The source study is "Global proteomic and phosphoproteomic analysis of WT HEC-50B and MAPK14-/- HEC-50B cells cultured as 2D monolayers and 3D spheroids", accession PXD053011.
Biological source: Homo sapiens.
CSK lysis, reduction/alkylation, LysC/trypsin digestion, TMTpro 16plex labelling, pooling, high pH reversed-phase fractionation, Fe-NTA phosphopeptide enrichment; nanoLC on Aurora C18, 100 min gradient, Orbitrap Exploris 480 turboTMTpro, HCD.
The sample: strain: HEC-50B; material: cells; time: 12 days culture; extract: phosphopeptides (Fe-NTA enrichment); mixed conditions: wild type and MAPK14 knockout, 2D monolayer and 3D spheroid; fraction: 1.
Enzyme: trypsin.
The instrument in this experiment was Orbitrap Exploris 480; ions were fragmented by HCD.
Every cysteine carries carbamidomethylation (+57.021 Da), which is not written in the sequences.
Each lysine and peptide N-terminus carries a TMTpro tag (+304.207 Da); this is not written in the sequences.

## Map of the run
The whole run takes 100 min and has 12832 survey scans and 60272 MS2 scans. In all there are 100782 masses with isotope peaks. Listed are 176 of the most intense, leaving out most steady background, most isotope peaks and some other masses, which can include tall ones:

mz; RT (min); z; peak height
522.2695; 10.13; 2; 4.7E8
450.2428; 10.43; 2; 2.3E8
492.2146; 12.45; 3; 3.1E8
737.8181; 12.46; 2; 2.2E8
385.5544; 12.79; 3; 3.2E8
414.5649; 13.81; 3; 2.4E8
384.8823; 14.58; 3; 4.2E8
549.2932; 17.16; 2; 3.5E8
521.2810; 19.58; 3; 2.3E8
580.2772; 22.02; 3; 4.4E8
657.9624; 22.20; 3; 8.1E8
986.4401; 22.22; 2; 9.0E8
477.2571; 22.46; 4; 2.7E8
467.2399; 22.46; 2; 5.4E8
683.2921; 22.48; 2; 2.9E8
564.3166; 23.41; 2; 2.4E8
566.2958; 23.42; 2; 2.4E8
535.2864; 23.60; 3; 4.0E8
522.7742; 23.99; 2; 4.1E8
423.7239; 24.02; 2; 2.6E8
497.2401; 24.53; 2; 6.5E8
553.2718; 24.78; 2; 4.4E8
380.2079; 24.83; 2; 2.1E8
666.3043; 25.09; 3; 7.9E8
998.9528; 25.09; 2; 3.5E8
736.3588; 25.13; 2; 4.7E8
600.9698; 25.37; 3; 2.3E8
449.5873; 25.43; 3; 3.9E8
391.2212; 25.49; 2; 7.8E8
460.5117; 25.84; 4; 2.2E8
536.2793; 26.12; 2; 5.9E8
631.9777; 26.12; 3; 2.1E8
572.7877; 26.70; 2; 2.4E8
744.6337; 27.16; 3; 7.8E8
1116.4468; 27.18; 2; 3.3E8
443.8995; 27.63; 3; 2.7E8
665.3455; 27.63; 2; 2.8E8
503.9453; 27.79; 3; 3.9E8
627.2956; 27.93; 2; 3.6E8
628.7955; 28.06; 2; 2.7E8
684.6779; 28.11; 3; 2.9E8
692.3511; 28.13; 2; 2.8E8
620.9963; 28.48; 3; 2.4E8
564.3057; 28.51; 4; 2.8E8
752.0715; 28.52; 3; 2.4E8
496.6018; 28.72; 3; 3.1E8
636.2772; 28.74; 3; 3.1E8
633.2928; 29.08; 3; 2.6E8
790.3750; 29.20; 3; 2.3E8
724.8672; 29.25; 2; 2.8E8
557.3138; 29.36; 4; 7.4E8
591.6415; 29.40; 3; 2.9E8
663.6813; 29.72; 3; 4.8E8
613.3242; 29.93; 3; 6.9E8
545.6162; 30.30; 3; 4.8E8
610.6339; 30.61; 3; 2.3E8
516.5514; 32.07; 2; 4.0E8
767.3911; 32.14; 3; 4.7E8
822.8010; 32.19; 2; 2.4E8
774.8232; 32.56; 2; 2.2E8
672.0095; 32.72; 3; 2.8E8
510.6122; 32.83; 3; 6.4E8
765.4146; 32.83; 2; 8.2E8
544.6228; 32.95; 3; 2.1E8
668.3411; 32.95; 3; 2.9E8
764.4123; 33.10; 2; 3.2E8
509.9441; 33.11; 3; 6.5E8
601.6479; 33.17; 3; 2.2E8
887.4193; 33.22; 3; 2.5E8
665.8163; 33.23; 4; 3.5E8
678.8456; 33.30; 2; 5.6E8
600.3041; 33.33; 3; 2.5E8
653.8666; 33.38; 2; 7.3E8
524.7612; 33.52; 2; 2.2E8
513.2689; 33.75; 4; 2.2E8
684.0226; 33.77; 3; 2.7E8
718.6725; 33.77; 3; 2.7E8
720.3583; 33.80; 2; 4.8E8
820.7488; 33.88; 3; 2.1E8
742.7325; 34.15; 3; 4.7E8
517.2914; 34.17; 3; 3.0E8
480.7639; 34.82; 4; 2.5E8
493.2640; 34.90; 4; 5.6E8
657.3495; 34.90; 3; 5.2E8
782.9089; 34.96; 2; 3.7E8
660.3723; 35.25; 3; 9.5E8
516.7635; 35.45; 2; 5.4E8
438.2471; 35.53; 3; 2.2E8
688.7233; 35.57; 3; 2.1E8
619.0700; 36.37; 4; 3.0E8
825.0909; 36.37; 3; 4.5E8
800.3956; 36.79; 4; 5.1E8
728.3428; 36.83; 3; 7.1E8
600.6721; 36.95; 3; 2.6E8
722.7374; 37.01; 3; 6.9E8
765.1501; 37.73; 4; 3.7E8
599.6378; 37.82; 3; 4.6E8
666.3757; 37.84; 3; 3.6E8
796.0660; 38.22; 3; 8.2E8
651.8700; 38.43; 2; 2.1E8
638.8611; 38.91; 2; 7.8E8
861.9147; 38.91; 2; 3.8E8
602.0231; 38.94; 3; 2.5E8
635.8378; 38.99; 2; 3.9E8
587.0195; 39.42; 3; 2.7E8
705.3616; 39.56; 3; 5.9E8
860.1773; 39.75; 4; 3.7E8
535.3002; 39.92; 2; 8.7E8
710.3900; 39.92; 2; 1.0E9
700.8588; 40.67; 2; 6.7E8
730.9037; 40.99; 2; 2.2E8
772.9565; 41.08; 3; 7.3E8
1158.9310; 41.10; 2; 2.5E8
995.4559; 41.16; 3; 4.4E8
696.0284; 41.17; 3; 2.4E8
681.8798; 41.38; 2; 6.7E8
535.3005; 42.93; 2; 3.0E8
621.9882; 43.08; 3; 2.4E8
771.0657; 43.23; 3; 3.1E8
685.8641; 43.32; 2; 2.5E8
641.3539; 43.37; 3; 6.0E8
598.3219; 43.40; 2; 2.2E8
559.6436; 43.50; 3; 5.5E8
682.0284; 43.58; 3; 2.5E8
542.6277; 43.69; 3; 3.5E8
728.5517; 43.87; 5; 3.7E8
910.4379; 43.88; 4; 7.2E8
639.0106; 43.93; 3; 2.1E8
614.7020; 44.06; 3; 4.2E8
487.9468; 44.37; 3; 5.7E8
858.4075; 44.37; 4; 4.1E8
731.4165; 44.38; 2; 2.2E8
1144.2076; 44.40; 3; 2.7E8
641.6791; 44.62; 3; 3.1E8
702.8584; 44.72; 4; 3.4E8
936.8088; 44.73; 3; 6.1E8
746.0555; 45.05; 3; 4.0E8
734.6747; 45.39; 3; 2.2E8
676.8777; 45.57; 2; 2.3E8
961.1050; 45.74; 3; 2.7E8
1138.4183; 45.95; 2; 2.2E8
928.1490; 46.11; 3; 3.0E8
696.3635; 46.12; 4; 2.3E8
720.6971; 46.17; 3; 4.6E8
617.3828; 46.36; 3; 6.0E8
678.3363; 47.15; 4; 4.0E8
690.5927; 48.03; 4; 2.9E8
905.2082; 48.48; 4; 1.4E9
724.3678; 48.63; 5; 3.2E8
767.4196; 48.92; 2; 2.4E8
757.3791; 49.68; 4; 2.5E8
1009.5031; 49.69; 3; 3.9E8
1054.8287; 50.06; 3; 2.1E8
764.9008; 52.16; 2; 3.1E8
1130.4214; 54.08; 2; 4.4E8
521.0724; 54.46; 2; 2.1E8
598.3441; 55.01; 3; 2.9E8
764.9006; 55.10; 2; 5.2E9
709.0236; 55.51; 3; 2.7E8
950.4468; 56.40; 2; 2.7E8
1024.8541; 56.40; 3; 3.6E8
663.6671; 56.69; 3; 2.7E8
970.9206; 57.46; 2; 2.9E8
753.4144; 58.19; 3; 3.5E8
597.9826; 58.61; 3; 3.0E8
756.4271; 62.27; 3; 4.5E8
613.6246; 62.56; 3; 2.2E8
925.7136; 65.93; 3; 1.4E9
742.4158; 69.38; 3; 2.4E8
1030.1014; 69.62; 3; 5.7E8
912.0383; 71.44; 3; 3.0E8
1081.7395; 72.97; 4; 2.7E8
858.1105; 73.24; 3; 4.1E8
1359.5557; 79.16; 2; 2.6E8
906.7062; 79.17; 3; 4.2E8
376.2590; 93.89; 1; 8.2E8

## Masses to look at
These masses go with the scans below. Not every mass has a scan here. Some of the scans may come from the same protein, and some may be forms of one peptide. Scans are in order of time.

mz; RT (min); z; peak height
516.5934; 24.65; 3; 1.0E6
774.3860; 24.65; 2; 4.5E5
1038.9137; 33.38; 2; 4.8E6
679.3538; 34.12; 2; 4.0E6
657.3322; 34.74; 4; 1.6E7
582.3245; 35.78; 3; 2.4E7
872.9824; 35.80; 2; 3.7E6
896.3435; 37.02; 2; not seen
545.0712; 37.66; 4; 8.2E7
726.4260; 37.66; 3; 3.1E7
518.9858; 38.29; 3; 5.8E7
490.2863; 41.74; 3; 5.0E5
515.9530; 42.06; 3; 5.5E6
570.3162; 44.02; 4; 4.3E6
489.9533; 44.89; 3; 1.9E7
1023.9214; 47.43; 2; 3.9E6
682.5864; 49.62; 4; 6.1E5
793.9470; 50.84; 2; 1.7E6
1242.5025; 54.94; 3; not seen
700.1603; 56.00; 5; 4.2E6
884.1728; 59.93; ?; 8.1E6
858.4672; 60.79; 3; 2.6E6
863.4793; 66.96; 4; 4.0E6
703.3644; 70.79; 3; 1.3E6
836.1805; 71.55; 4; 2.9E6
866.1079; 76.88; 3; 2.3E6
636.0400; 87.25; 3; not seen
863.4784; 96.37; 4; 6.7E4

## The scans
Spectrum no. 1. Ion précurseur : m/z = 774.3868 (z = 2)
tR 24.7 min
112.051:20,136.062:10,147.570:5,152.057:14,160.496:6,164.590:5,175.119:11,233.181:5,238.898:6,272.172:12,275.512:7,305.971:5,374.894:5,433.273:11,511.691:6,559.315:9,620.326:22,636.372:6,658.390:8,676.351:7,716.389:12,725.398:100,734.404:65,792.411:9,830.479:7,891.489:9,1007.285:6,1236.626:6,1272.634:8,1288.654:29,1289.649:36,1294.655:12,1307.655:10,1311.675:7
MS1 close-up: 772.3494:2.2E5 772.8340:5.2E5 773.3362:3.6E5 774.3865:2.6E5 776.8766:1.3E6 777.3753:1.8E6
Candidate: QGS[Phospho]VTAPGGHPR (prob. 0.99)
Source protein: Protein PRRC2A (PRRC2A, P48634)
Peaks accounted for: y1 at 175.119 | y2 at 272.172 | b1 at 433.273 | b3-H3PO4 at 559.315 | y6 at 620.326 | b4-H3PO4 at 658.390 | precursor-H3PO4^2 at 725.398 | y8 at 792.411

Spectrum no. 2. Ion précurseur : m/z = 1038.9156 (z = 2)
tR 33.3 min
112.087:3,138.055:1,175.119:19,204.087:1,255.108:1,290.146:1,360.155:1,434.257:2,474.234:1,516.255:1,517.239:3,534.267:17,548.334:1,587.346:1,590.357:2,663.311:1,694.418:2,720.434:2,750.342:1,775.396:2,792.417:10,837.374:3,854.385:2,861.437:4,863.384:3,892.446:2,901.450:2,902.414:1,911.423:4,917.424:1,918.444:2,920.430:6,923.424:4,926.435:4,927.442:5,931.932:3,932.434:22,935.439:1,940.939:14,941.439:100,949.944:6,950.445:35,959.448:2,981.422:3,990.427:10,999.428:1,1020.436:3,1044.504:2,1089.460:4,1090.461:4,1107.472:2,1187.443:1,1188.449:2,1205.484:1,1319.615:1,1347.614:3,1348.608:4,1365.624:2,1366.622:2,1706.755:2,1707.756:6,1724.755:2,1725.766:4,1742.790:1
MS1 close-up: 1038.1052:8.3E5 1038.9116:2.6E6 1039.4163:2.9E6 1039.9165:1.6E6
Candidate: ERSDS[Phospho]GGS[Phospho]SSEPFDR (prob. 0.90) / ERSDS[Phospho]GGSS[Phospho]SEPFDR (prob. 0.05)
Source protein: Protein PRRC2A (PRRC2A, P48634)
Peaks accounted for (top candidate): immonium R-NH3 at 112.087 | y1 at 175.119 | y2 at 290.146 | int(PFD) at 360.155 | b1 at 434.257 | y4-H2O at 516.255 | y4-NH3 at 517.239 | y4 at 534.267 | b2 at 590.357 | y5 at 663.311 | y6 at 750.342 | b4-NH3 at 775.396 | b4 at 792.417 | y7 at 837.374 | b5-H3PO4 at 861.437 | y10-H3PO4 at 1020.436 | y11-H3PO4 at 1187.443 | y11-H3PO4 13C at 1188.449

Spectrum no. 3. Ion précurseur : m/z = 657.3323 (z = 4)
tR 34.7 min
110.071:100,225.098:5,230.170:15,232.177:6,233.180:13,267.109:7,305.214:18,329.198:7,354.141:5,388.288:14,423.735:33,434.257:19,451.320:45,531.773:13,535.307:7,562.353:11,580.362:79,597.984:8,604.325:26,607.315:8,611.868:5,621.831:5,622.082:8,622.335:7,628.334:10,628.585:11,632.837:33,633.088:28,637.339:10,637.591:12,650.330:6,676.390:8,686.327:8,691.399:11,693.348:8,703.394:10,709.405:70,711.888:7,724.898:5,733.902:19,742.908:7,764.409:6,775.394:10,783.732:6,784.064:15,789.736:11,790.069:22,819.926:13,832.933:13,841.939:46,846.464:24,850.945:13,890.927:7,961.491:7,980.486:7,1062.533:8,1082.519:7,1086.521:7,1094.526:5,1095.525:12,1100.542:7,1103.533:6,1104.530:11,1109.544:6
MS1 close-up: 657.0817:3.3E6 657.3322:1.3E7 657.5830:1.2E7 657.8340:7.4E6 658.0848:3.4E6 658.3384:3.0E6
Candidate: ETSVS[Phospho]KEDTDHEEK (prob. 0.80) / ETS[Phospho]VSKEDTDHEEK (prob. 0.20)
Source protein: PC4 and SFRS1-interacting protein (PSIP1, O75475)
Peaks accounted for (top candidate): immonium H at 110.071 | int(HE) at 267.109 | whole tag at 305.214 | int(TDH) at 354.141 | y4^2 at 423.735 | b1 at 434.257 | y1 at 451.320 | y6^2 at 531.773 | b2 at 535.307 | y2-H2O at 562.353 | y2 at 580.362 | b3-H2O at 604.325 | b6-H3PO4^2 at 611.868 | b3 at 622.335 | precursor-H3PO4^4 at 632.837 | precursor-H3PO4^4 13C at 633.088 | b7-H3PO4^2 at 676.390 | y3-H2O at 691.399 | b4-H2O at 703.394 | y3 at 709.405 | b8-H3PO4^2 at 733.902 | b10-H3PO4^2 at 841.939 | y4 at 846.464 | b10^2 at 890.927 | y5 at 961.491 | y6 at 1062.533

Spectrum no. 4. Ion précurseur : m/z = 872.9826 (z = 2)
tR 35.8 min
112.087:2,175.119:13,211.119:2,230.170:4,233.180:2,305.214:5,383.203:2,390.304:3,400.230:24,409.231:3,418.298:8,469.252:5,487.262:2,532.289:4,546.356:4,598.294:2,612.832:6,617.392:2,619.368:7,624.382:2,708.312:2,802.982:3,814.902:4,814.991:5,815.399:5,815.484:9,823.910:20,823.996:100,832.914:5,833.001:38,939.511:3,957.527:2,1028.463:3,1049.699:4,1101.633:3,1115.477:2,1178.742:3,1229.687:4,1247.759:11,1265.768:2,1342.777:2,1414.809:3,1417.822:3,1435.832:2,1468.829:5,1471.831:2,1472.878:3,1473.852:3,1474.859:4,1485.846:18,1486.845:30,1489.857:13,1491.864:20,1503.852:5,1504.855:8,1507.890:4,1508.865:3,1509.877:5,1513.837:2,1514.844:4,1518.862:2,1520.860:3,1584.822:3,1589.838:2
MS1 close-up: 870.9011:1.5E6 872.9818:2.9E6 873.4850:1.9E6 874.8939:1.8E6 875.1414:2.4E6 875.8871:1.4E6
Candidate: LQAKES[Phospho]PQR (prob. 0.99)
Source protein: WD repeat-containing protein 43 (WDR43, Q15061)
Peaks accounted for: immonium R-NH3 at 112.087 | y1 at 175.119 | whole tag at 305.214 | y3-NH3 at 383.203 | a1 at 390.304 | y3 at 400.230 | b1 at 418.298 | y4-H3PO4 at 469.252 | b2 at 546.356 | y5-H3PO4 at 598.294 | b3 at 617.392 | b6-H3PO4^2 at 624.382 | precursor-H3PO4^2 at 823.996 | b4 at 1049.699 | y7-H3PO4 at 1101.633 | b5 at 1178.742 | y8-H3PO4 at 1229.687 | b6-H3PO4 at 1247.759 | b8-H3PO4 at 1472.878

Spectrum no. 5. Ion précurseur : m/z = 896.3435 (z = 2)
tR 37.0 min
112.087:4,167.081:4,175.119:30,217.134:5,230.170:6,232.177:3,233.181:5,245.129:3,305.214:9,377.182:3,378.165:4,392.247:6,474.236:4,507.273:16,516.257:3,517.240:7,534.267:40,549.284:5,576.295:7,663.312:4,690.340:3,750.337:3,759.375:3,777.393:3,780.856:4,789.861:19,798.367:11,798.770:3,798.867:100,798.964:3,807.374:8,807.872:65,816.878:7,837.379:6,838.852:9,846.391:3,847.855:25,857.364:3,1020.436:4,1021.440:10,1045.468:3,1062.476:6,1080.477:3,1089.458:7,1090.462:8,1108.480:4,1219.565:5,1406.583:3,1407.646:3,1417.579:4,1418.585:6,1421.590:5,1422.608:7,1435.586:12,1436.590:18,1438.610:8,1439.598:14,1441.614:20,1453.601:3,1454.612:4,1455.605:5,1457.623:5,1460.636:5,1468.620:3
Relative to scan 2, the neutral mass is about 285.14 Da lighter. Shared peaks include scan 2's y1, y4, y5, y6 and y7. Moved by the same mass: scan 2's b4 to 507.273 (b2 here).
Candidate: SDS[Phospho]GGS[Phospho]SSEPFDR (prob. 0.90) / SDS[Phospho]GGSS[Phospho]SEPFDR (prob. 0.05)
Source protein: Protein PRRC2A (PRRC2A, P48634)
Peaks accounted for (top candidate): immonium R-NH3 at 112.087 | y1 at 175.119 | whole tag at 305.214 | b1 at 392.247 | b2 at 507.273 | y4-H2O at 516.257 | y4-NH3 at 517.240 | y4 at 534.267 | b3-H3PO4 at 576.295 | y5 at 663.312 | b5-H3PO4 at 690.340 | y6 at 750.337 | y7 at 837.379 | y10-H3PO4 at 1020.436

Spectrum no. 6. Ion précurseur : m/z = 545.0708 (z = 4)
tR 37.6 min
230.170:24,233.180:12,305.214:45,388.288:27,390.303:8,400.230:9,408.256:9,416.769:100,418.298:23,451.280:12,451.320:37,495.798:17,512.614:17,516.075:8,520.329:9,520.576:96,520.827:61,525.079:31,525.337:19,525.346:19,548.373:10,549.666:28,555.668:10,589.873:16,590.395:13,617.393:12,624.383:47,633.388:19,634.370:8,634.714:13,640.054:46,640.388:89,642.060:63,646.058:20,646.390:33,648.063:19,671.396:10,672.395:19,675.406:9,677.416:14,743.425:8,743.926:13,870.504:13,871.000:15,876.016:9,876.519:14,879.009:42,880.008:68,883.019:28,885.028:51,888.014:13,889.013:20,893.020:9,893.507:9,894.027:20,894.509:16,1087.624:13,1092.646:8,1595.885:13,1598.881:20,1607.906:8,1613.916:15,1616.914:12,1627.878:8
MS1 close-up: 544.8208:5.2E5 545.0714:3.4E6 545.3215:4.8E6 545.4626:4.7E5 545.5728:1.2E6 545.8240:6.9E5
Candidate: LQAKES[Phospho]PQRK (prob. 0.99)
Source protein: WD repeat-containing protein 43 (WDR43, Q15061)
Peaks accounted for: whole tag at 305.214 | a1 at 390.303 | y4-NH3^2 at 408.256 | y4^2 at 416.769 | b1 at 418.298 | y5-H3PO4^2 at 451.280 | y1 at 451.320 | precursor-H3PO4^4 at 520.576 | precursor-H3PO4^4 13C at 520.827 | b4^2 at 525.346 | b5^2 at 589.873 | y2-NH3 at 590.395 | b3 at 617.393 | b6-H3PO4^2 at 624.383 | int(AKE) at 633.388

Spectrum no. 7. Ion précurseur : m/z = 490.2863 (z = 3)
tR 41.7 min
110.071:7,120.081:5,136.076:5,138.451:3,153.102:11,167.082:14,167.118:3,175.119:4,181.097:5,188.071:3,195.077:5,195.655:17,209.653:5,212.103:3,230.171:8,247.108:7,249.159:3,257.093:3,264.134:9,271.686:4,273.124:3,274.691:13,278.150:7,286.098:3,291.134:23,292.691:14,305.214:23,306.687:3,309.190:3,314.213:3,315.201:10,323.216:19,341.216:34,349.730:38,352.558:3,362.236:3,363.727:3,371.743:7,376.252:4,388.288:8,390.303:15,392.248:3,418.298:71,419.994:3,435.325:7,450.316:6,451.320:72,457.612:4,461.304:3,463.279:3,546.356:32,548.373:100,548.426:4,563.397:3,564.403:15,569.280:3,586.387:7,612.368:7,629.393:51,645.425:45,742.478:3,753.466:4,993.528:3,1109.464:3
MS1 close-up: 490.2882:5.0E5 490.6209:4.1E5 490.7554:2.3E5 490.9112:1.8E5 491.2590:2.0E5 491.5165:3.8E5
Candidate: IQT[Phospho]PPPK (prob. 0.99)
Source protein: Protein PRRC2A (PRRC2A, P48634)
Peaks accounted for: y2^2 at 274.691 | whole tag at 305.214 | y3^2 at 323.216 | y4^2 at 371.743 | a1 at 390.303 | b1 at 418.298 | y1 at 451.320 | b2 at 546.356 | y2 at 548.373 | b3-H3PO4 at 629.393 | y3 at 645.425 | y4 at 742.478

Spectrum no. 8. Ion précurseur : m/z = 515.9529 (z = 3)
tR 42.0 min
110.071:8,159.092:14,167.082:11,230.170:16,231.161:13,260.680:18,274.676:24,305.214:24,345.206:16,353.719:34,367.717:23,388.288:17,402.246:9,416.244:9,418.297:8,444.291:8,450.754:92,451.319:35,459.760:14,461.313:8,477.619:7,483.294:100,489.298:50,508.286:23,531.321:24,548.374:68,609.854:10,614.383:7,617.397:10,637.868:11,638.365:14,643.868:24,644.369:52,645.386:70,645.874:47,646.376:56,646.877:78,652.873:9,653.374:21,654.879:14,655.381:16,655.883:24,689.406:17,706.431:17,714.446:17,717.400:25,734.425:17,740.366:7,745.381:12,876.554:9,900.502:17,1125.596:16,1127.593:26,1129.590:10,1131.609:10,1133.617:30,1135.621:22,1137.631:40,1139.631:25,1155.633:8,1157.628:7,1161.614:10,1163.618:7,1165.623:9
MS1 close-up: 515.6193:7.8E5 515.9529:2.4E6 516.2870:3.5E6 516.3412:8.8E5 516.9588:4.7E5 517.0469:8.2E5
Candidate: RSWPS[Phospho]PK (prob. 0.99)
Source protein: Protein PRRC2A (PRRC2A, P48634)
Peaks accounted for: immonium W at 159.092 | b1^2 at 231.161 | b2^2 at 274.676 | whole tag at 305.214 | b3^2 at 367.717 | b4^2 at 416.244 | b5-H3PO4^2 at 450.754 | y1 at 451.319 | b1 at 461.313 | precursor-H3PO4^3 at 483.294 | b2-NH3 at 531.321 | y2 at 548.374 | y3-H3PO4 at 617.397 | a3 at 706.431 | y4-H3PO4 at 714.446 | b3-NH3 at 717.400 | b3 at 734.425 | b5-H3PO4 at 900.502

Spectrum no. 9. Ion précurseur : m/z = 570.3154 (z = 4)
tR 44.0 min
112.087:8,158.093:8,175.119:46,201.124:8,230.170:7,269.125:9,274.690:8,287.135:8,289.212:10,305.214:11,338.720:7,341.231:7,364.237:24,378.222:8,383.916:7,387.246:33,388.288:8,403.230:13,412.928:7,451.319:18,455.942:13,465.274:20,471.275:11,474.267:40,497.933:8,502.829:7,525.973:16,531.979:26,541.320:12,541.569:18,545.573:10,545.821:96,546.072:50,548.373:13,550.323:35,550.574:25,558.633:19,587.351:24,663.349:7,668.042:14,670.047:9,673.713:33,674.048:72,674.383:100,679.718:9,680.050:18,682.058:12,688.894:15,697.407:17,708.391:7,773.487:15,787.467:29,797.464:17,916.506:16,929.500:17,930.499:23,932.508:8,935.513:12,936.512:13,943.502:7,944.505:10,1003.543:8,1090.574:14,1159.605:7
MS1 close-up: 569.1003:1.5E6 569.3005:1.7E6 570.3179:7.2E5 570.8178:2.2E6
Candidate: RKQS[Phospho]SSEISLAVER (prob. 0.80) / RKQSS[Phospho]SEISLAVER (prob. 0.15)
Source protein: Protein PRRC2A (PRRC2A, P48634)
Peaks accounted for (top candidate): immonium R-NH3 at 112.087 | y1-NH3 at 158.093 | y1 at 175.119 | y2-NH3 at 287.135 | whole tag at 305.214 | b3^3 at 341.231 | y3 at 403.230 | y4 at 474.267 | b7^3 at 497.933 | b3-NH3^2 at 502.829 | precursor-H3PO4^4 at 545.821 | precursor-H3PO4^4 13C at 546.072 | y5 at 587.351 | y6 at 674.383 | b7-H3PO4^2 at 697.407 | y7 at 787.467 | b9-H3PO4^2 at 797.464 | y8 at 916.506 | b11-H2O^2 at 929.500 | y9 at 1003.543 | y10 at 1090.574 | y11-H3PO4 at 1159.605

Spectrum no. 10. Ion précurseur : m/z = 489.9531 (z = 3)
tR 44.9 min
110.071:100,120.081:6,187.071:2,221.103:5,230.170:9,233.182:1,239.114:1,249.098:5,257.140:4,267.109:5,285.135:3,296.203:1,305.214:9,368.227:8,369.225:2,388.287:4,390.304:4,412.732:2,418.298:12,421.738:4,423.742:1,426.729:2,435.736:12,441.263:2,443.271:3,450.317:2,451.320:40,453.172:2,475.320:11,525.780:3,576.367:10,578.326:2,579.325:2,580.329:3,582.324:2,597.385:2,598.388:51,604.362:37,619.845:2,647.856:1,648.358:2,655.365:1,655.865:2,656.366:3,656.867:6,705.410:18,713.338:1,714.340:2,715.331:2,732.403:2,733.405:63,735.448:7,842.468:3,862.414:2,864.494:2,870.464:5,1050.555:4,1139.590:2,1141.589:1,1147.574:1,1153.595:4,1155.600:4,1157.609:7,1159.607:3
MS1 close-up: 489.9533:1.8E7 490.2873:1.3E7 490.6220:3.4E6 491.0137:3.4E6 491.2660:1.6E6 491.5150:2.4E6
Candidate: LGEEHFK (prob. 0.99)
Source protein: Albumin (ALB, P02769, Bos taurus), a common contaminant
Peaks accounted for: immonium H at 110.071 | immonium F at 120.081 | int(GE) at 187.071 | int(EH-CO) at 239.114 | int(EH-H2O) at 249.098 | int(HF-CO) at 257.140 | int(EH) at 267.109 | int(HF) at 285.135 | whole tag at 305.214 | y3^2 at 368.227 | a1 at 390.304 | b1 at 418.298 | y4-H2O^2 at 423.742 | b5-H2O^2 at 426.729 | b5^2 at 435.736 | y1 at 451.320 | int(GEEH) at 453.172 | b2 at 475.320 | y6^2 at 525.780 | a3 at 576.367 | y2 at 598.388 | b3 at 604.362 | a4 at 705.410 | b4 at 733.405 | y3 at 735.448 | a5 at 842.468 | y4 at 864.494 | b5 at 870.464 | y6 at 1050.555

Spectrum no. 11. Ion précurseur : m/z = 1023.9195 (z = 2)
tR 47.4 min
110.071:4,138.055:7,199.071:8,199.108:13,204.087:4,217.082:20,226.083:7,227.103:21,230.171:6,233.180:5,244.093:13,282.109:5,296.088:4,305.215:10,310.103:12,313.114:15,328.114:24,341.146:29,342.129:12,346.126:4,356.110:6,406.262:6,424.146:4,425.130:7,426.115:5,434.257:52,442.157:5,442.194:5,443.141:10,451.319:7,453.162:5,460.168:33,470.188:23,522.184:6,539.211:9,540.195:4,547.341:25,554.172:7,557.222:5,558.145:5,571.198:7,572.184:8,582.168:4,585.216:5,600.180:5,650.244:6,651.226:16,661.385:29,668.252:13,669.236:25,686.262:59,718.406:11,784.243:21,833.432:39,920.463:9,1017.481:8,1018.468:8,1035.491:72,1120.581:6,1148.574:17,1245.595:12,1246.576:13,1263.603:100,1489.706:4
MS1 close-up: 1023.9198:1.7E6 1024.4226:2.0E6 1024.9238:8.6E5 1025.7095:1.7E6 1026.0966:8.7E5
Candidate: ELNGDSDLDPENES[Phospho]E (prob. 0.99)
Source protein: WD repeat-containing protein 43 (WDR43, Q15061)
Peaks accounted for: int(PE-CO) at 199.108 | y2-H3PO4 at 217.082 | int(EN-H2O) at 226.083 | int(PE) at 227.103 | int(EN) at 244.093 | whole tag at 305.215 | int(PEN) at 341.146 | int(DPE) at 342.129 | y3-H3PO4 at 346.126 | a1 at 406.262 | b1 at 434.257 | y4-H3PO4 at 460.168 | int(PENE) at 470.188 | b2 at 547.341 | y4 at 558.145 | b3 at 661.385 | y6-H3PO4 at 686.262 | b4 at 718.406 | y6 at 784.243 | b5 at 833.432 | b6 at 920.463 | b7-H2O at 1017.481 | b7-NH3 at 1018.468 | b7 at 1035.491 | a8 at 1120.581 | b8 at 1148.574 | b9-H2O at 1245.595 | b9-NH3 at 1246.576 | b9 at 1263.603 | b11 at 1489.706

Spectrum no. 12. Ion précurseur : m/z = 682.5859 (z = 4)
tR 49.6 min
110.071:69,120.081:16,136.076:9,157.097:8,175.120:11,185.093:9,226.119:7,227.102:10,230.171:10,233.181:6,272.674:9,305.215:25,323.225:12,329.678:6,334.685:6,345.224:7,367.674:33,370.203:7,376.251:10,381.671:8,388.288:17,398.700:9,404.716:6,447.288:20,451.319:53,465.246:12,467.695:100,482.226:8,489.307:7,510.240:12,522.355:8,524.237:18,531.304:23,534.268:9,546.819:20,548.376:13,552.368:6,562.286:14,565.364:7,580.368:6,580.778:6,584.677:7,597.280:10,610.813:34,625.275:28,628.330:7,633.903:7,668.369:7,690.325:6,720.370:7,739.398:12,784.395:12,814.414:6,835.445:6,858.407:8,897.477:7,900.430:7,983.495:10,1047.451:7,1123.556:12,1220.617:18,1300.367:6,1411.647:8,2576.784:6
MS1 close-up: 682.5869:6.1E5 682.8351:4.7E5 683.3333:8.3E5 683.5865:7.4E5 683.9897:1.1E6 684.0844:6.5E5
Candidate: CCHGDLLECADDRADLAK (prob. 0.99)
Source protein: Albumin (ALB, P02769, Bos taurus), a common contaminant
Peaks accounted for: immonium H at 110.071 | whole tag at 305.215 | b3^2 at 381.671 | y1 at 451.319 | b1 at 465.246 | b5^2 at 467.695 | y6^2 at 489.307 | y2 at 522.355 | b6^2 at 524.237 | y7^2 at 546.819 | b7^2 at 580.778 | a2 at 597.280 | b2 at 625.275 | y11^2 at 784.395 | y13^2 at 897.477 | y15^2 at 983.495

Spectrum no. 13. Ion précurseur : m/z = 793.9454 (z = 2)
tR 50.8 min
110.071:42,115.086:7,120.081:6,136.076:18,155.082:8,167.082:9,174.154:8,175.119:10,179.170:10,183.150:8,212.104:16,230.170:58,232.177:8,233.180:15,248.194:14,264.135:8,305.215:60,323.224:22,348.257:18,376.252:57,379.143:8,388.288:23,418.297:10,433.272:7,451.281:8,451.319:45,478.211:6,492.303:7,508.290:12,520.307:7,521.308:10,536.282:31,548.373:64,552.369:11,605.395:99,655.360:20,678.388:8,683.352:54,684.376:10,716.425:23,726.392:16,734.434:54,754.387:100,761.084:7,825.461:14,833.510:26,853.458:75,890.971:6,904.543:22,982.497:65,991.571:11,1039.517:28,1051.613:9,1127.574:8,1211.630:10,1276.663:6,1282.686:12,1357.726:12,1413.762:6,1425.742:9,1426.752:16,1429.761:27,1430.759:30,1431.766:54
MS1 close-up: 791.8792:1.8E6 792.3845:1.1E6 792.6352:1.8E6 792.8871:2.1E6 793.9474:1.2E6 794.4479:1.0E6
Candidate: ACFAVEGPK (prob. 0.99)
Source protein: Albumin (ALB, P02769, Bos taurus), a common contaminant
Peaks accounted for: immonium F at 120.081 | int(GP) at 155.082 | whole tag at 305.215 | a1 at 348.257 | b1 at 376.252 | int(CFA) at 379.143 | y1 at 451.319 | int(CFAV) at 478.211 | a2 at 508.290 | b2 at 536.282 | y2 at 548.373 | y3 at 605.395 | a3 at 655.360 | b3 at 683.352 | y4-H2O at 716.425 | a4 at 726.392 | y4 at 734.434 | b4 at 754.387 | a5 at 825.461 | y5 at 833.510 | b5 at 853.458 | y6 at 904.543 | b6 at 982.497 | b7 at 1039.517 | y7 at 1051.613 | y8 at 1211.630

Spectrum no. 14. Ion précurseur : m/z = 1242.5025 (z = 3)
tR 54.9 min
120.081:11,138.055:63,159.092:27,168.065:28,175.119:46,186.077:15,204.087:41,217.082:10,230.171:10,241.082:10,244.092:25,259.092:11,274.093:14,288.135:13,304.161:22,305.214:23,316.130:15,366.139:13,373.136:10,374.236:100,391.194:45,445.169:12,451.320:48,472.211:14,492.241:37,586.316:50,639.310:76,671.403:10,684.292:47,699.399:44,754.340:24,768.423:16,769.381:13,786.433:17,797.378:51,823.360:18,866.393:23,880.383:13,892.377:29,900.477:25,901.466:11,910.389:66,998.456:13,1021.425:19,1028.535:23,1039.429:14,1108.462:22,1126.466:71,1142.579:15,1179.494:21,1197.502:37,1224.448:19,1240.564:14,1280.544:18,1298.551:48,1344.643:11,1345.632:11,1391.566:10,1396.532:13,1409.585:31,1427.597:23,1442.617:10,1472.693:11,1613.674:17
Candidate: S[Phospho]PDLSNQNSDQANEEWETASESS[Phospho]DFTSER isolated at M+1 (prob. 0.95)
Source protein: Protein PRRC2A (PRRC2A, P48634)
Peaks accounted for: immonium F at 120.081 | immonium W at 159.092 | y1 at 175.119 | int(SE) at 217.082 | int(EE-H2O) at 241.082 | int(DQ) at 244.092 | int(EE) at 259.092 | int(EW-CO) at 288.135 | y2 at 304.161 | whole tag at 305.214 | int(EW) at 316.130 | int(NEE) at 373.136 | y3 at 391.194 | int(EEW) at 445.169 | b1 at 472.211 | y4 at 492.241 | b3-H3PO4 at 586.316 | y5 at 639.310 | b3 at 684.292 | b4-H3PO4 at 699.399 | y6 at 754.340 | a4 at 769.381 | b5-H3PO4 at 786.433 | b4 at 797.378 | y7-H3PO4 at 823.360 | b5-H2O at 866.393 | b6-H3PO4 at 900.477 | y8-H3PO4 at 910.389 | b6 at 998.456 | b7-H3PO4 at 1028.535 | y9-H3PO4 at 1039.429 | y10-H3PO4 at 1126.466 | b8-H3PO4 at 1142.579 | y11-H3PO4 at 1197.502 | y10 at 1224.448 | b8 at 1240.564 | y12-H3PO4 at 1298.551 | b10-H3PO4 at 1344.643 | y12 at 1396.532 | y13-H3PO4 at 1427.597 | b10 at 1442.617 | b11-H3PO4 at 1472.693 | y14-H3PO4 at 1613.674

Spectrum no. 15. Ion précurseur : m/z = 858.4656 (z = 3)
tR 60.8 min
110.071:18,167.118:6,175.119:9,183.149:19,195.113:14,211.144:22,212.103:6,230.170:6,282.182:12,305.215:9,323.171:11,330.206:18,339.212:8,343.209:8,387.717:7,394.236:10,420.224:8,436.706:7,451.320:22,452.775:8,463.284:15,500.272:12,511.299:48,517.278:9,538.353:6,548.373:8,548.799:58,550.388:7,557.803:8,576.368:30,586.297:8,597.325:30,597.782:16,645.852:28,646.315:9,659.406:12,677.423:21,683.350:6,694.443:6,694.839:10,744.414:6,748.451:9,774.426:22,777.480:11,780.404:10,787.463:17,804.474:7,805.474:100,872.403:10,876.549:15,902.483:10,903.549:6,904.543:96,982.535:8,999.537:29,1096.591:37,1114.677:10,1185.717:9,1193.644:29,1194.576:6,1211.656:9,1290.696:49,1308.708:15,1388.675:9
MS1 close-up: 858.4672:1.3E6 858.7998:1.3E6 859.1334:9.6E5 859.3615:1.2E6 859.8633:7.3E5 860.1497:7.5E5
Candidate: GTLTQVPLAPPPPGAPPS[Phospho]PAPAR (prob. 0.99)
Source protein: Protein PRRC2A (PRRC2A, P48634)
Peaks accounted for: int(PP-CO) at 167.118 | y1 at 175.119 | int(PL-CO) at 183.149 | int(PP) at 195.113 | int(PL) at 211.144 | int(PLA) at 282.182 | whole tag at 305.215 | int(PPGA) at 323.171 | y3 at 343.209 | y8-H3PO4^2 at 387.717 | int(PPPGA) at 420.224 | y8^2 at 436.706 | b2 at 463.284 | y11-H3PO4^2 at 500.272 | y5 at 511.299 | int(PPPPGA) at 517.278 | a3 at 548.373 | y12-H3PO4^2 at 548.799 | b3 at 576.368 | y13-H3PO4^2 at 597.325 | y12^2 at 597.782 | y14-H3PO4^2 at 645.852 | y13^2 at 646.315 | b4-H2O at 659.406 | y14^2 at 694.839 | y8-H3PO4 at 774.426 | a5 at 777.480 | b5-H2O at 787.463 | b5 at 805.474 | y8 at 872.403 | a6 at 876.549 | y10-H3PO4 at 902.483 | b6 at 904.543 | y11-H3PO4 at 999.537 | y12-H3PO4 at 1096.591 | b8 at 1114.677 | b9 at 1185.717 | y13-H3PO4 at 1193.644 | y12 at 1194.576 | y14-H3PO4 at 1290.696 | y14 at 1388.675

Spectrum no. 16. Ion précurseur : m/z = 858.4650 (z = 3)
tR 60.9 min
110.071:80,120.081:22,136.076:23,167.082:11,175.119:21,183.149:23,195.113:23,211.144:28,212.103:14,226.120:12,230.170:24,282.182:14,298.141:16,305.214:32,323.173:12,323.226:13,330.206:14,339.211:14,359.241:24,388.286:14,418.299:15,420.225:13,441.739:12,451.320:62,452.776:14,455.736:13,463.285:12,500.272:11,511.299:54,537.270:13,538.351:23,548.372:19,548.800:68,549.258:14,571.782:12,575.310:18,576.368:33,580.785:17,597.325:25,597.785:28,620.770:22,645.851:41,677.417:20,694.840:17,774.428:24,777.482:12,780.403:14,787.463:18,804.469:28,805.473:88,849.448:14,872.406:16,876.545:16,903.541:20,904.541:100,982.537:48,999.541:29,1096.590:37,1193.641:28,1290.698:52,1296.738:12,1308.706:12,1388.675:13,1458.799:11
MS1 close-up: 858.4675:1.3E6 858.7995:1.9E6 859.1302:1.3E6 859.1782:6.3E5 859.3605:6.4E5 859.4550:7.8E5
The same precursor as scan 15 and at about the same time. Shared peaks include scan 15's b5, b6, y1, y5, y8, y12^2, y14 and y14^2.
Candidate: GTLTQVPLAPPPPGAPPS[Phospho]PAPAR (prob. 0.99)
Source protein: Protein PRRC2A (PRRC2A, P48634)
Peaks accounted for: y1 at 175.119 | int(PL-CO) at 183.149 | int(PP) at 195.113 | int(PL) at 211.144 | int(PGA) at 226.120 | int(PLA) at 282.182 | whole tag at 305.214 | int(PPGA) at 323.173 | int(PPPGA) at 420.225 | b2 at 463.285 | y11-H3PO4^2 at 500.272 | y5 at 511.299 | a3 at 548.372 | y12-H3PO4^2 at 548.800 | y11^2 at 549.258 | b3 at 576.368 | y13-H3PO4^2 at 597.325 | y12^2 at 597.785 | y14-H3PO4^2 at 645.851 | b4 at 677.417 | y14^2 at 694.840 | y8-H3PO4 at 774.428 | a5 at 777.482 | b5-H2O at 787.463 | b5 at 805.473 | y8 at 872.406 | a6 at 876.545 | b6 at 904.541 | y11-H3PO4 at 999.541 | y12-H3PO4 at 1096.590 | y13-H3PO4 at 1193.641 | y14-H3PO4 at 1290.698 | y14 at 1388.675

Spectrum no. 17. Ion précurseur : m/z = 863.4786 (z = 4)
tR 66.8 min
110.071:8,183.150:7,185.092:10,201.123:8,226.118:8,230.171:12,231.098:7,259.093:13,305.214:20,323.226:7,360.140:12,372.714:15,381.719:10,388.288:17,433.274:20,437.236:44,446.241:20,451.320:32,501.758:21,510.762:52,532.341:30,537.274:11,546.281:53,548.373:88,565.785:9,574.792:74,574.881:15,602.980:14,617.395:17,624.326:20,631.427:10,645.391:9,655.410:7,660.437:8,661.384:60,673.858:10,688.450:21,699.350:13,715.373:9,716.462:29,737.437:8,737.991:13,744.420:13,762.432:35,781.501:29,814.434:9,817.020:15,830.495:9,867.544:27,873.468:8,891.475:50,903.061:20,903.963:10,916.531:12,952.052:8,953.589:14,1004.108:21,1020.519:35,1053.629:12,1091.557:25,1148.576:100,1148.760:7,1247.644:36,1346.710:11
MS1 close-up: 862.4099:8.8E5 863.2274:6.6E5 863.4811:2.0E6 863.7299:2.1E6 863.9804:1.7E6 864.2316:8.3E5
Candidate: QVETEEAGVVTTATASVNLKVS[Phospho]PK (prob. 0.99)
Source protein: PC4 and SFRS1-interacting protein (PSIP1, O75475)
Peaks accounted for: int(VT) at 201.123 | int(ET) at 231.098 | int(EE) at 259.093 | whole tag at 305.214 | int(ETE) at 360.140 | b1 at 433.274 | y1 at 451.320 | b2 at 532.341 | y2 at 548.373 | y5-H3PO4^2 at 574.881 | y3-H3PO4 at 617.395 | y6-H3PO4^2 at 631.427 | int(NLK) at 660.437 | b3 at 661.384 | y7-H3PO4^2 at 688.450 | y3 at 715.373 | y4-H3PO4 at 716.462 | y7^2 at 737.437 | y8-H3PO4^2 at 737.991 | b4-H2O at 744.420 | b4 at 762.432 | y9-H3PO4^2 at 781.501 | y4 at 814.434 | y10-H3PO4^2 at 817.020 | y9^2 at 830.495 | y11-H3PO4^2 at 867.544 | b5-H2O at 873.468 | b5 at 891.475 | y12-H3PO4^2 at 903.061 | y11^2 at 916.531 | y12^2 at 952.052 | y13-H3PO4^2 at 953.589 | y14-H3PO4^2 at 1004.108 | b6 at 1020.519 | b7 at 1091.557 | b8 at 1148.576 | y5-H3PO4 at 1148.760 | b9 at 1247.644 | b10 at 1346.710

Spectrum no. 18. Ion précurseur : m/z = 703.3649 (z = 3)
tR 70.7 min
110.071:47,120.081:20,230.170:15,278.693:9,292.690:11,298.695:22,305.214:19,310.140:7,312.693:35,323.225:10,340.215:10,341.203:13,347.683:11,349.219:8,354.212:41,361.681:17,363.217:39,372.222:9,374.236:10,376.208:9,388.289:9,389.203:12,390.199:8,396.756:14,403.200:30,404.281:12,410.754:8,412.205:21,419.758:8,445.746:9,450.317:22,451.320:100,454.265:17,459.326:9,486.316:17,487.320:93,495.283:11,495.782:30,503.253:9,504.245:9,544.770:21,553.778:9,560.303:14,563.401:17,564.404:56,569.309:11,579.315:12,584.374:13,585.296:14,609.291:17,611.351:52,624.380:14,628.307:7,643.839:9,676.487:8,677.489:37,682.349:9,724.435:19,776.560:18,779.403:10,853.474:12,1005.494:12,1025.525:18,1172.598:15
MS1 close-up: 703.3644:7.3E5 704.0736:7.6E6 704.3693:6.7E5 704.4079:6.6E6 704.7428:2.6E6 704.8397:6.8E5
Candidate: S[Phospho]LHTLFGDELCK (prob. 0.99)
Source protein: Albumin (ALB, P02769, Bos taurus), a common contaminant
Peaks accounted for: immonium H at 110.071 | immonium F at 120.081 | whole tag at 305.214 | b3-H3PO4^2 at 312.693 | y3-NH3^2 at 354.212 | b3^2 at 361.681 | b4-H3PO4^2 at 363.217 | b4-H2O^2 at 403.200 | b4^2 at 412.205 | b5-H3PO4^2 at 419.758 | y1 at 451.320 | b2-H3PO4 at 487.320 | b8-H3PO4^2 at 579.315 | b2 at 585.296 | y2 at 611.351 | b3-H3PO4 at 624.380 | b8^2 at 628.307 | b9-H3PO4^2 at 643.839 | y3 at 724.435 | y4 at 853.474 | y6 at 1025.525 | y7 at 1172.598

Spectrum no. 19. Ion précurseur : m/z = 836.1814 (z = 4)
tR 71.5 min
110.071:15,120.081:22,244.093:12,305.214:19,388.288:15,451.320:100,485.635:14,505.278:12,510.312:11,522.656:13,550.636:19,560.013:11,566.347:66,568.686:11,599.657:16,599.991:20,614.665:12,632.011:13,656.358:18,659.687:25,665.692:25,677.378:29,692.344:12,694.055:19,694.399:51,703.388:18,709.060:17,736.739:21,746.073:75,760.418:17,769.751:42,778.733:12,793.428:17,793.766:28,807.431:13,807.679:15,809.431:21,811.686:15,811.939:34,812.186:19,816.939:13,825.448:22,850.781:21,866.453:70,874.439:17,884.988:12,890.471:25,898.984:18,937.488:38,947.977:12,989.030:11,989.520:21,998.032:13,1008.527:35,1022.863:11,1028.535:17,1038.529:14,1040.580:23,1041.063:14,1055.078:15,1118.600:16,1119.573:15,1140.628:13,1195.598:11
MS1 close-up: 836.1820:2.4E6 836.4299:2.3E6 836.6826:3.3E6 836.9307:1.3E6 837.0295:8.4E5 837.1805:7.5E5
Candidate: AS[Phospho]SLLSRFSREEFPTLQAAGDQDK (prob. 0.35) / ASSLLSRFS[Phospho]REEFPTLQAAGDQDK (prob. 0.25) / ASS[Phospho]LLSRFSREEFPTLQAAGDQDK (prob. 0.25)
Source protein: Protein PRRC2A (PRRC2A, P48634)
Peaks accounted for (top candidate): immonium F at 120.081 | int(DQ) at 244.093 | whole tag at 305.214 | y1 at 451.320 | y2 at 566.347 | y3-NH3 at 677.378 | y3 at 694.399 | b17^3 at 778.733 | y4 at 809.431 | precursor-H3PO4^4 at 811.686 | precursor-H3PO4^4 13C at 811.939 | precursor-H3PO4^4 13C2 at 812.186 | b12-H3PO4^2 at 825.448 | y5 at 866.453 | b12^2 at 874.439 | b13-H3PO4^2 at 898.984 | y6 at 937.488 | b13^2 at 947.977 | b15-H3PO4^2 at 998.032 | y7 at 1008.527 | b17-H3PO4^2 at 1118.600

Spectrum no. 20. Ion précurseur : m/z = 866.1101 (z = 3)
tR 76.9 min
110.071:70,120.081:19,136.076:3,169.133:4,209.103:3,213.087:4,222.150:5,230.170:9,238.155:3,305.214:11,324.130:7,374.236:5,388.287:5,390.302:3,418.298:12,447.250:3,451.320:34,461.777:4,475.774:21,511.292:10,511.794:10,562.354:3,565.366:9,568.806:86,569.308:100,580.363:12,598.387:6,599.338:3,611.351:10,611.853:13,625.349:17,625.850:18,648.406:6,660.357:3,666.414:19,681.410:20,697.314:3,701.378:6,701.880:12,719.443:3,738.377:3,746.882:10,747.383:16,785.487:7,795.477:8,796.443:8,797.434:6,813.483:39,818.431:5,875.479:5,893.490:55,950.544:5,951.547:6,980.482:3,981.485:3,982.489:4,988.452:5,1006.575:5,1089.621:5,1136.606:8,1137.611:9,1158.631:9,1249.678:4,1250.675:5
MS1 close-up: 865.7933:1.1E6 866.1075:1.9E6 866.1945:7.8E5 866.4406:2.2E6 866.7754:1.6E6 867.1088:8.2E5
Candidate: LFTFHADICT[Phospho]LPDTEK (prob. 0.90)
Source protein: Albumin (ALB, P02769, Bos taurus), a common contaminant
Peaks accounted for: immonium H at 110.071 | immonium F at 120.081 | int(HA) at 209.103 | int(PD) at 213.087 | whole tag at 305.214 | int(HAD) at 324.130 | a1 at 390.302 | b1 at 418.298 | y5^2 at 447.250 | y1 at 451.320 | b5^2 at 475.774 | b6^2 at 511.292 | b6^2 13C at 511.794 | y2-H2O at 562.354 | b2 at 565.366 | b7^2 at 568.806 | b7^2 13C at 569.308 | y2 at 580.363 | b8^2 at 625.349 | b8^2 13C at 625.850 | b3-H2O at 648.406 | b3 at 666.414 | y3 at 681.410 | b10-H3PO4^2 at 746.882 | b10-H3PO4^2 13C at 747.383 | a4 at 785.487 | b4-H2O at 795.477 | y4 at 796.443 | b4 at 813.483 | y5-H2O at 875.479 | y5 at 893.490 | b5 at 950.544 | b5 13C at 951.547 | y6 at 1006.575 | y7-H3PO4 at 1089.621 | b7 at 1136.606 | b7 13C at 1137.611 | b8 at 1249.678 | b8 13C at 1250.675

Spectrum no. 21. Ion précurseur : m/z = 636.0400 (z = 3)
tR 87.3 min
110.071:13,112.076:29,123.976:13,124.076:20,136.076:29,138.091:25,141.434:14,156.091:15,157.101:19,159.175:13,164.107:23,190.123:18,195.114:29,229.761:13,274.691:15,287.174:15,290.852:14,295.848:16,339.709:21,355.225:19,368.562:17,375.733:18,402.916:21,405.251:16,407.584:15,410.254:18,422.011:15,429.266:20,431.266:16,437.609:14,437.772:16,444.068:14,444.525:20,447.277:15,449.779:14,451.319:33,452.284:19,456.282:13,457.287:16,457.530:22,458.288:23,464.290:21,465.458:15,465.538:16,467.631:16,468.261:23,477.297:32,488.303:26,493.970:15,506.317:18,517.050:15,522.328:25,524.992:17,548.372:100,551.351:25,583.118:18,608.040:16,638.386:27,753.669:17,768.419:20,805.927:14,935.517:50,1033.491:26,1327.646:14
Candidate: FVSIS[Phospho]DLLVPK (prob. 0.50)
Source protein: Rab GDP dissociation inhibitor beta (GDI2, P50395), if the peptide is right
Peaks accounted for: y2^2 at 274.691 | y1 at 451.319 | b1 at 452.284 | y2 at 548.372 | b2 at 551.351 | b3 at 638.386 | b6-H3PO4 at 935.517 | b6 at 1033.491

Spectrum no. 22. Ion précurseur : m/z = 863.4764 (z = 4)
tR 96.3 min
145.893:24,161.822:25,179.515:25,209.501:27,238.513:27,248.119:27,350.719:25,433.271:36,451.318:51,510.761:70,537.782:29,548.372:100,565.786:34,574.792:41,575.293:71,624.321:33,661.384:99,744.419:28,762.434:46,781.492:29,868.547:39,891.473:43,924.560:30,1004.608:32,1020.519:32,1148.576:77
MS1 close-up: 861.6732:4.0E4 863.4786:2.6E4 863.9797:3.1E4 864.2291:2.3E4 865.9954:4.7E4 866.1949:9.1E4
Same precursor as scan 17, but 29 min later. Shared peaks include that scan's b1, b3, b4, b5, b6, b8, y1 and y2.
Candidate: QVETEEAGVVTTATASVNLKVS[Phospho]PK (prob. 0.80) / QVETEEAGVVTTATAS[Phospho]VNLKVSPK (prob. 0.05)
Source protein: PC4 and SFRS1-interacting protein (PSIP1, O75475)
Peaks accounted for (top candidate): b1 at 433.271 | y1 at 451.318 | y2 at 548.372 | b3 at 661.384 | b4-H2O at 744.419 | b4 at 762.434 | y9-H3PO4^2 at 781.492 | b5 at 891.473 | b6 at 1020.519 | b8 at 1148.576

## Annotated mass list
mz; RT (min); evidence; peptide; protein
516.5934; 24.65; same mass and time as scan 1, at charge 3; QGS[Phospho]VTAPGGHPR; PRRC2A
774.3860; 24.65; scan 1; QGS[Phospho]VTAPGGHPR; PRRC2A
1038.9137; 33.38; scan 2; ERSDS[Phospho]GGS[Phospho]SSEPFDR (site uncertain); PRRC2A
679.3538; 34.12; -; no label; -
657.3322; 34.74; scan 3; ETSVS[Phospho]KEDTDHEEK (site uncertain); PSIP1
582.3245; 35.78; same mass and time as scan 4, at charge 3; LQAKES[Phospho]PQR; WDR43
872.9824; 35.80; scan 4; LQAKES[Phospho]PQR; WDR43
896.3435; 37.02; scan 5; SDS[Phospho]GGS[Phospho]SSEPFDR (site uncertain); PRRC2A
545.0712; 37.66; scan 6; LQAKES[Phospho]PQRK; WDR43
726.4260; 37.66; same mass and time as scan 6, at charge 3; LQAKES[Phospho]PQRK; WDR43
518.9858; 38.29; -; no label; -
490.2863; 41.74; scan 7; IQT[Phospho]PPPK; PRRC2A
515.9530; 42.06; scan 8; RSWPS[Phospho]PK; PRRC2A
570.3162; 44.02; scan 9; RKQS[Phospho]SSEISLAVER (site uncertain); PRRC2A
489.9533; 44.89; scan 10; LGEEHFK; ALB of Bos taurus, a contaminant
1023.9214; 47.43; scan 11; ELNGDSDLDPENES[Phospho]E; WDR43
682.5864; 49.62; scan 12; CCHGDLLECADDRADLAK; ALB of Bos taurus, a contaminant
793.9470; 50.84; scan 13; ACFAVEGPK; ALB of Bos taurus, a contaminant
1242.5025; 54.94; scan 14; S[Phospho]PDLSNQNSDQANEEWETASESS[Phospho]DFTSER isolated at M+1; PRRC2A
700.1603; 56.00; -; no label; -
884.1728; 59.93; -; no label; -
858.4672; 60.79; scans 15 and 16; GTLTQVPLAPPPPGAPPS[Phospho]PAPAR; PRRC2A
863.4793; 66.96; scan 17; QVETEEAGVVTTATASVNLKVS[Phospho]PK; PSIP1
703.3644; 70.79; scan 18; S[Phospho]LHTLFGDELCK; ALB of Bos taurus, a contaminant
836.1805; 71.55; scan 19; AS[Phospho]SLLSRFSREEFPTLQAAGDQDK (site uncertain); PRRC2A
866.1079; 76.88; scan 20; LFTFHADICT[Phospho]LPDTEK; ALB of Bos taurus, a contaminant
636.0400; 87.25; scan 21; FVSIS[Phospho]DLLVPK (uncertain); GDI2, if the peptide is right
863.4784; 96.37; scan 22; QVETEEAGVVTTATASVNLKVS[Phospho]PK (site uncertain); PSIP1

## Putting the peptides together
- Scans 1, 2, 5, 7, 8, 9, 14, 15, 16 and 19: 9 peptides of Protein PRRC2A (PRRC2A, P48634). These scans cover residues 158-181, 453-466, 757-771, 876-882, 1130-1152, 1306-1334, 1431-1437 and 1487-1498 of its 2157 residues.
- Scans 3, 17 and 22: 2 peptides of PC4 and SFRS1-interacting protein (PSIP1, O75475). These scans cover residues 114-127 and 156-179 of its 530 residues.
- Scans 4, 6 and 11: 3 peptides of WD repeat-containing protein 43 (WDR43, Q15061). These scans cover residues 72-81 and 661-675 of its 677 residues.
- Scans 10, 12, 13, 18 and 20: 5 peptides of Albumin (ALB, P02769, Bos taurus), a common contaminant. These scans cover residues 38-44, 89-100, 268-285, 529-544 and 589-597 of its 607 residues.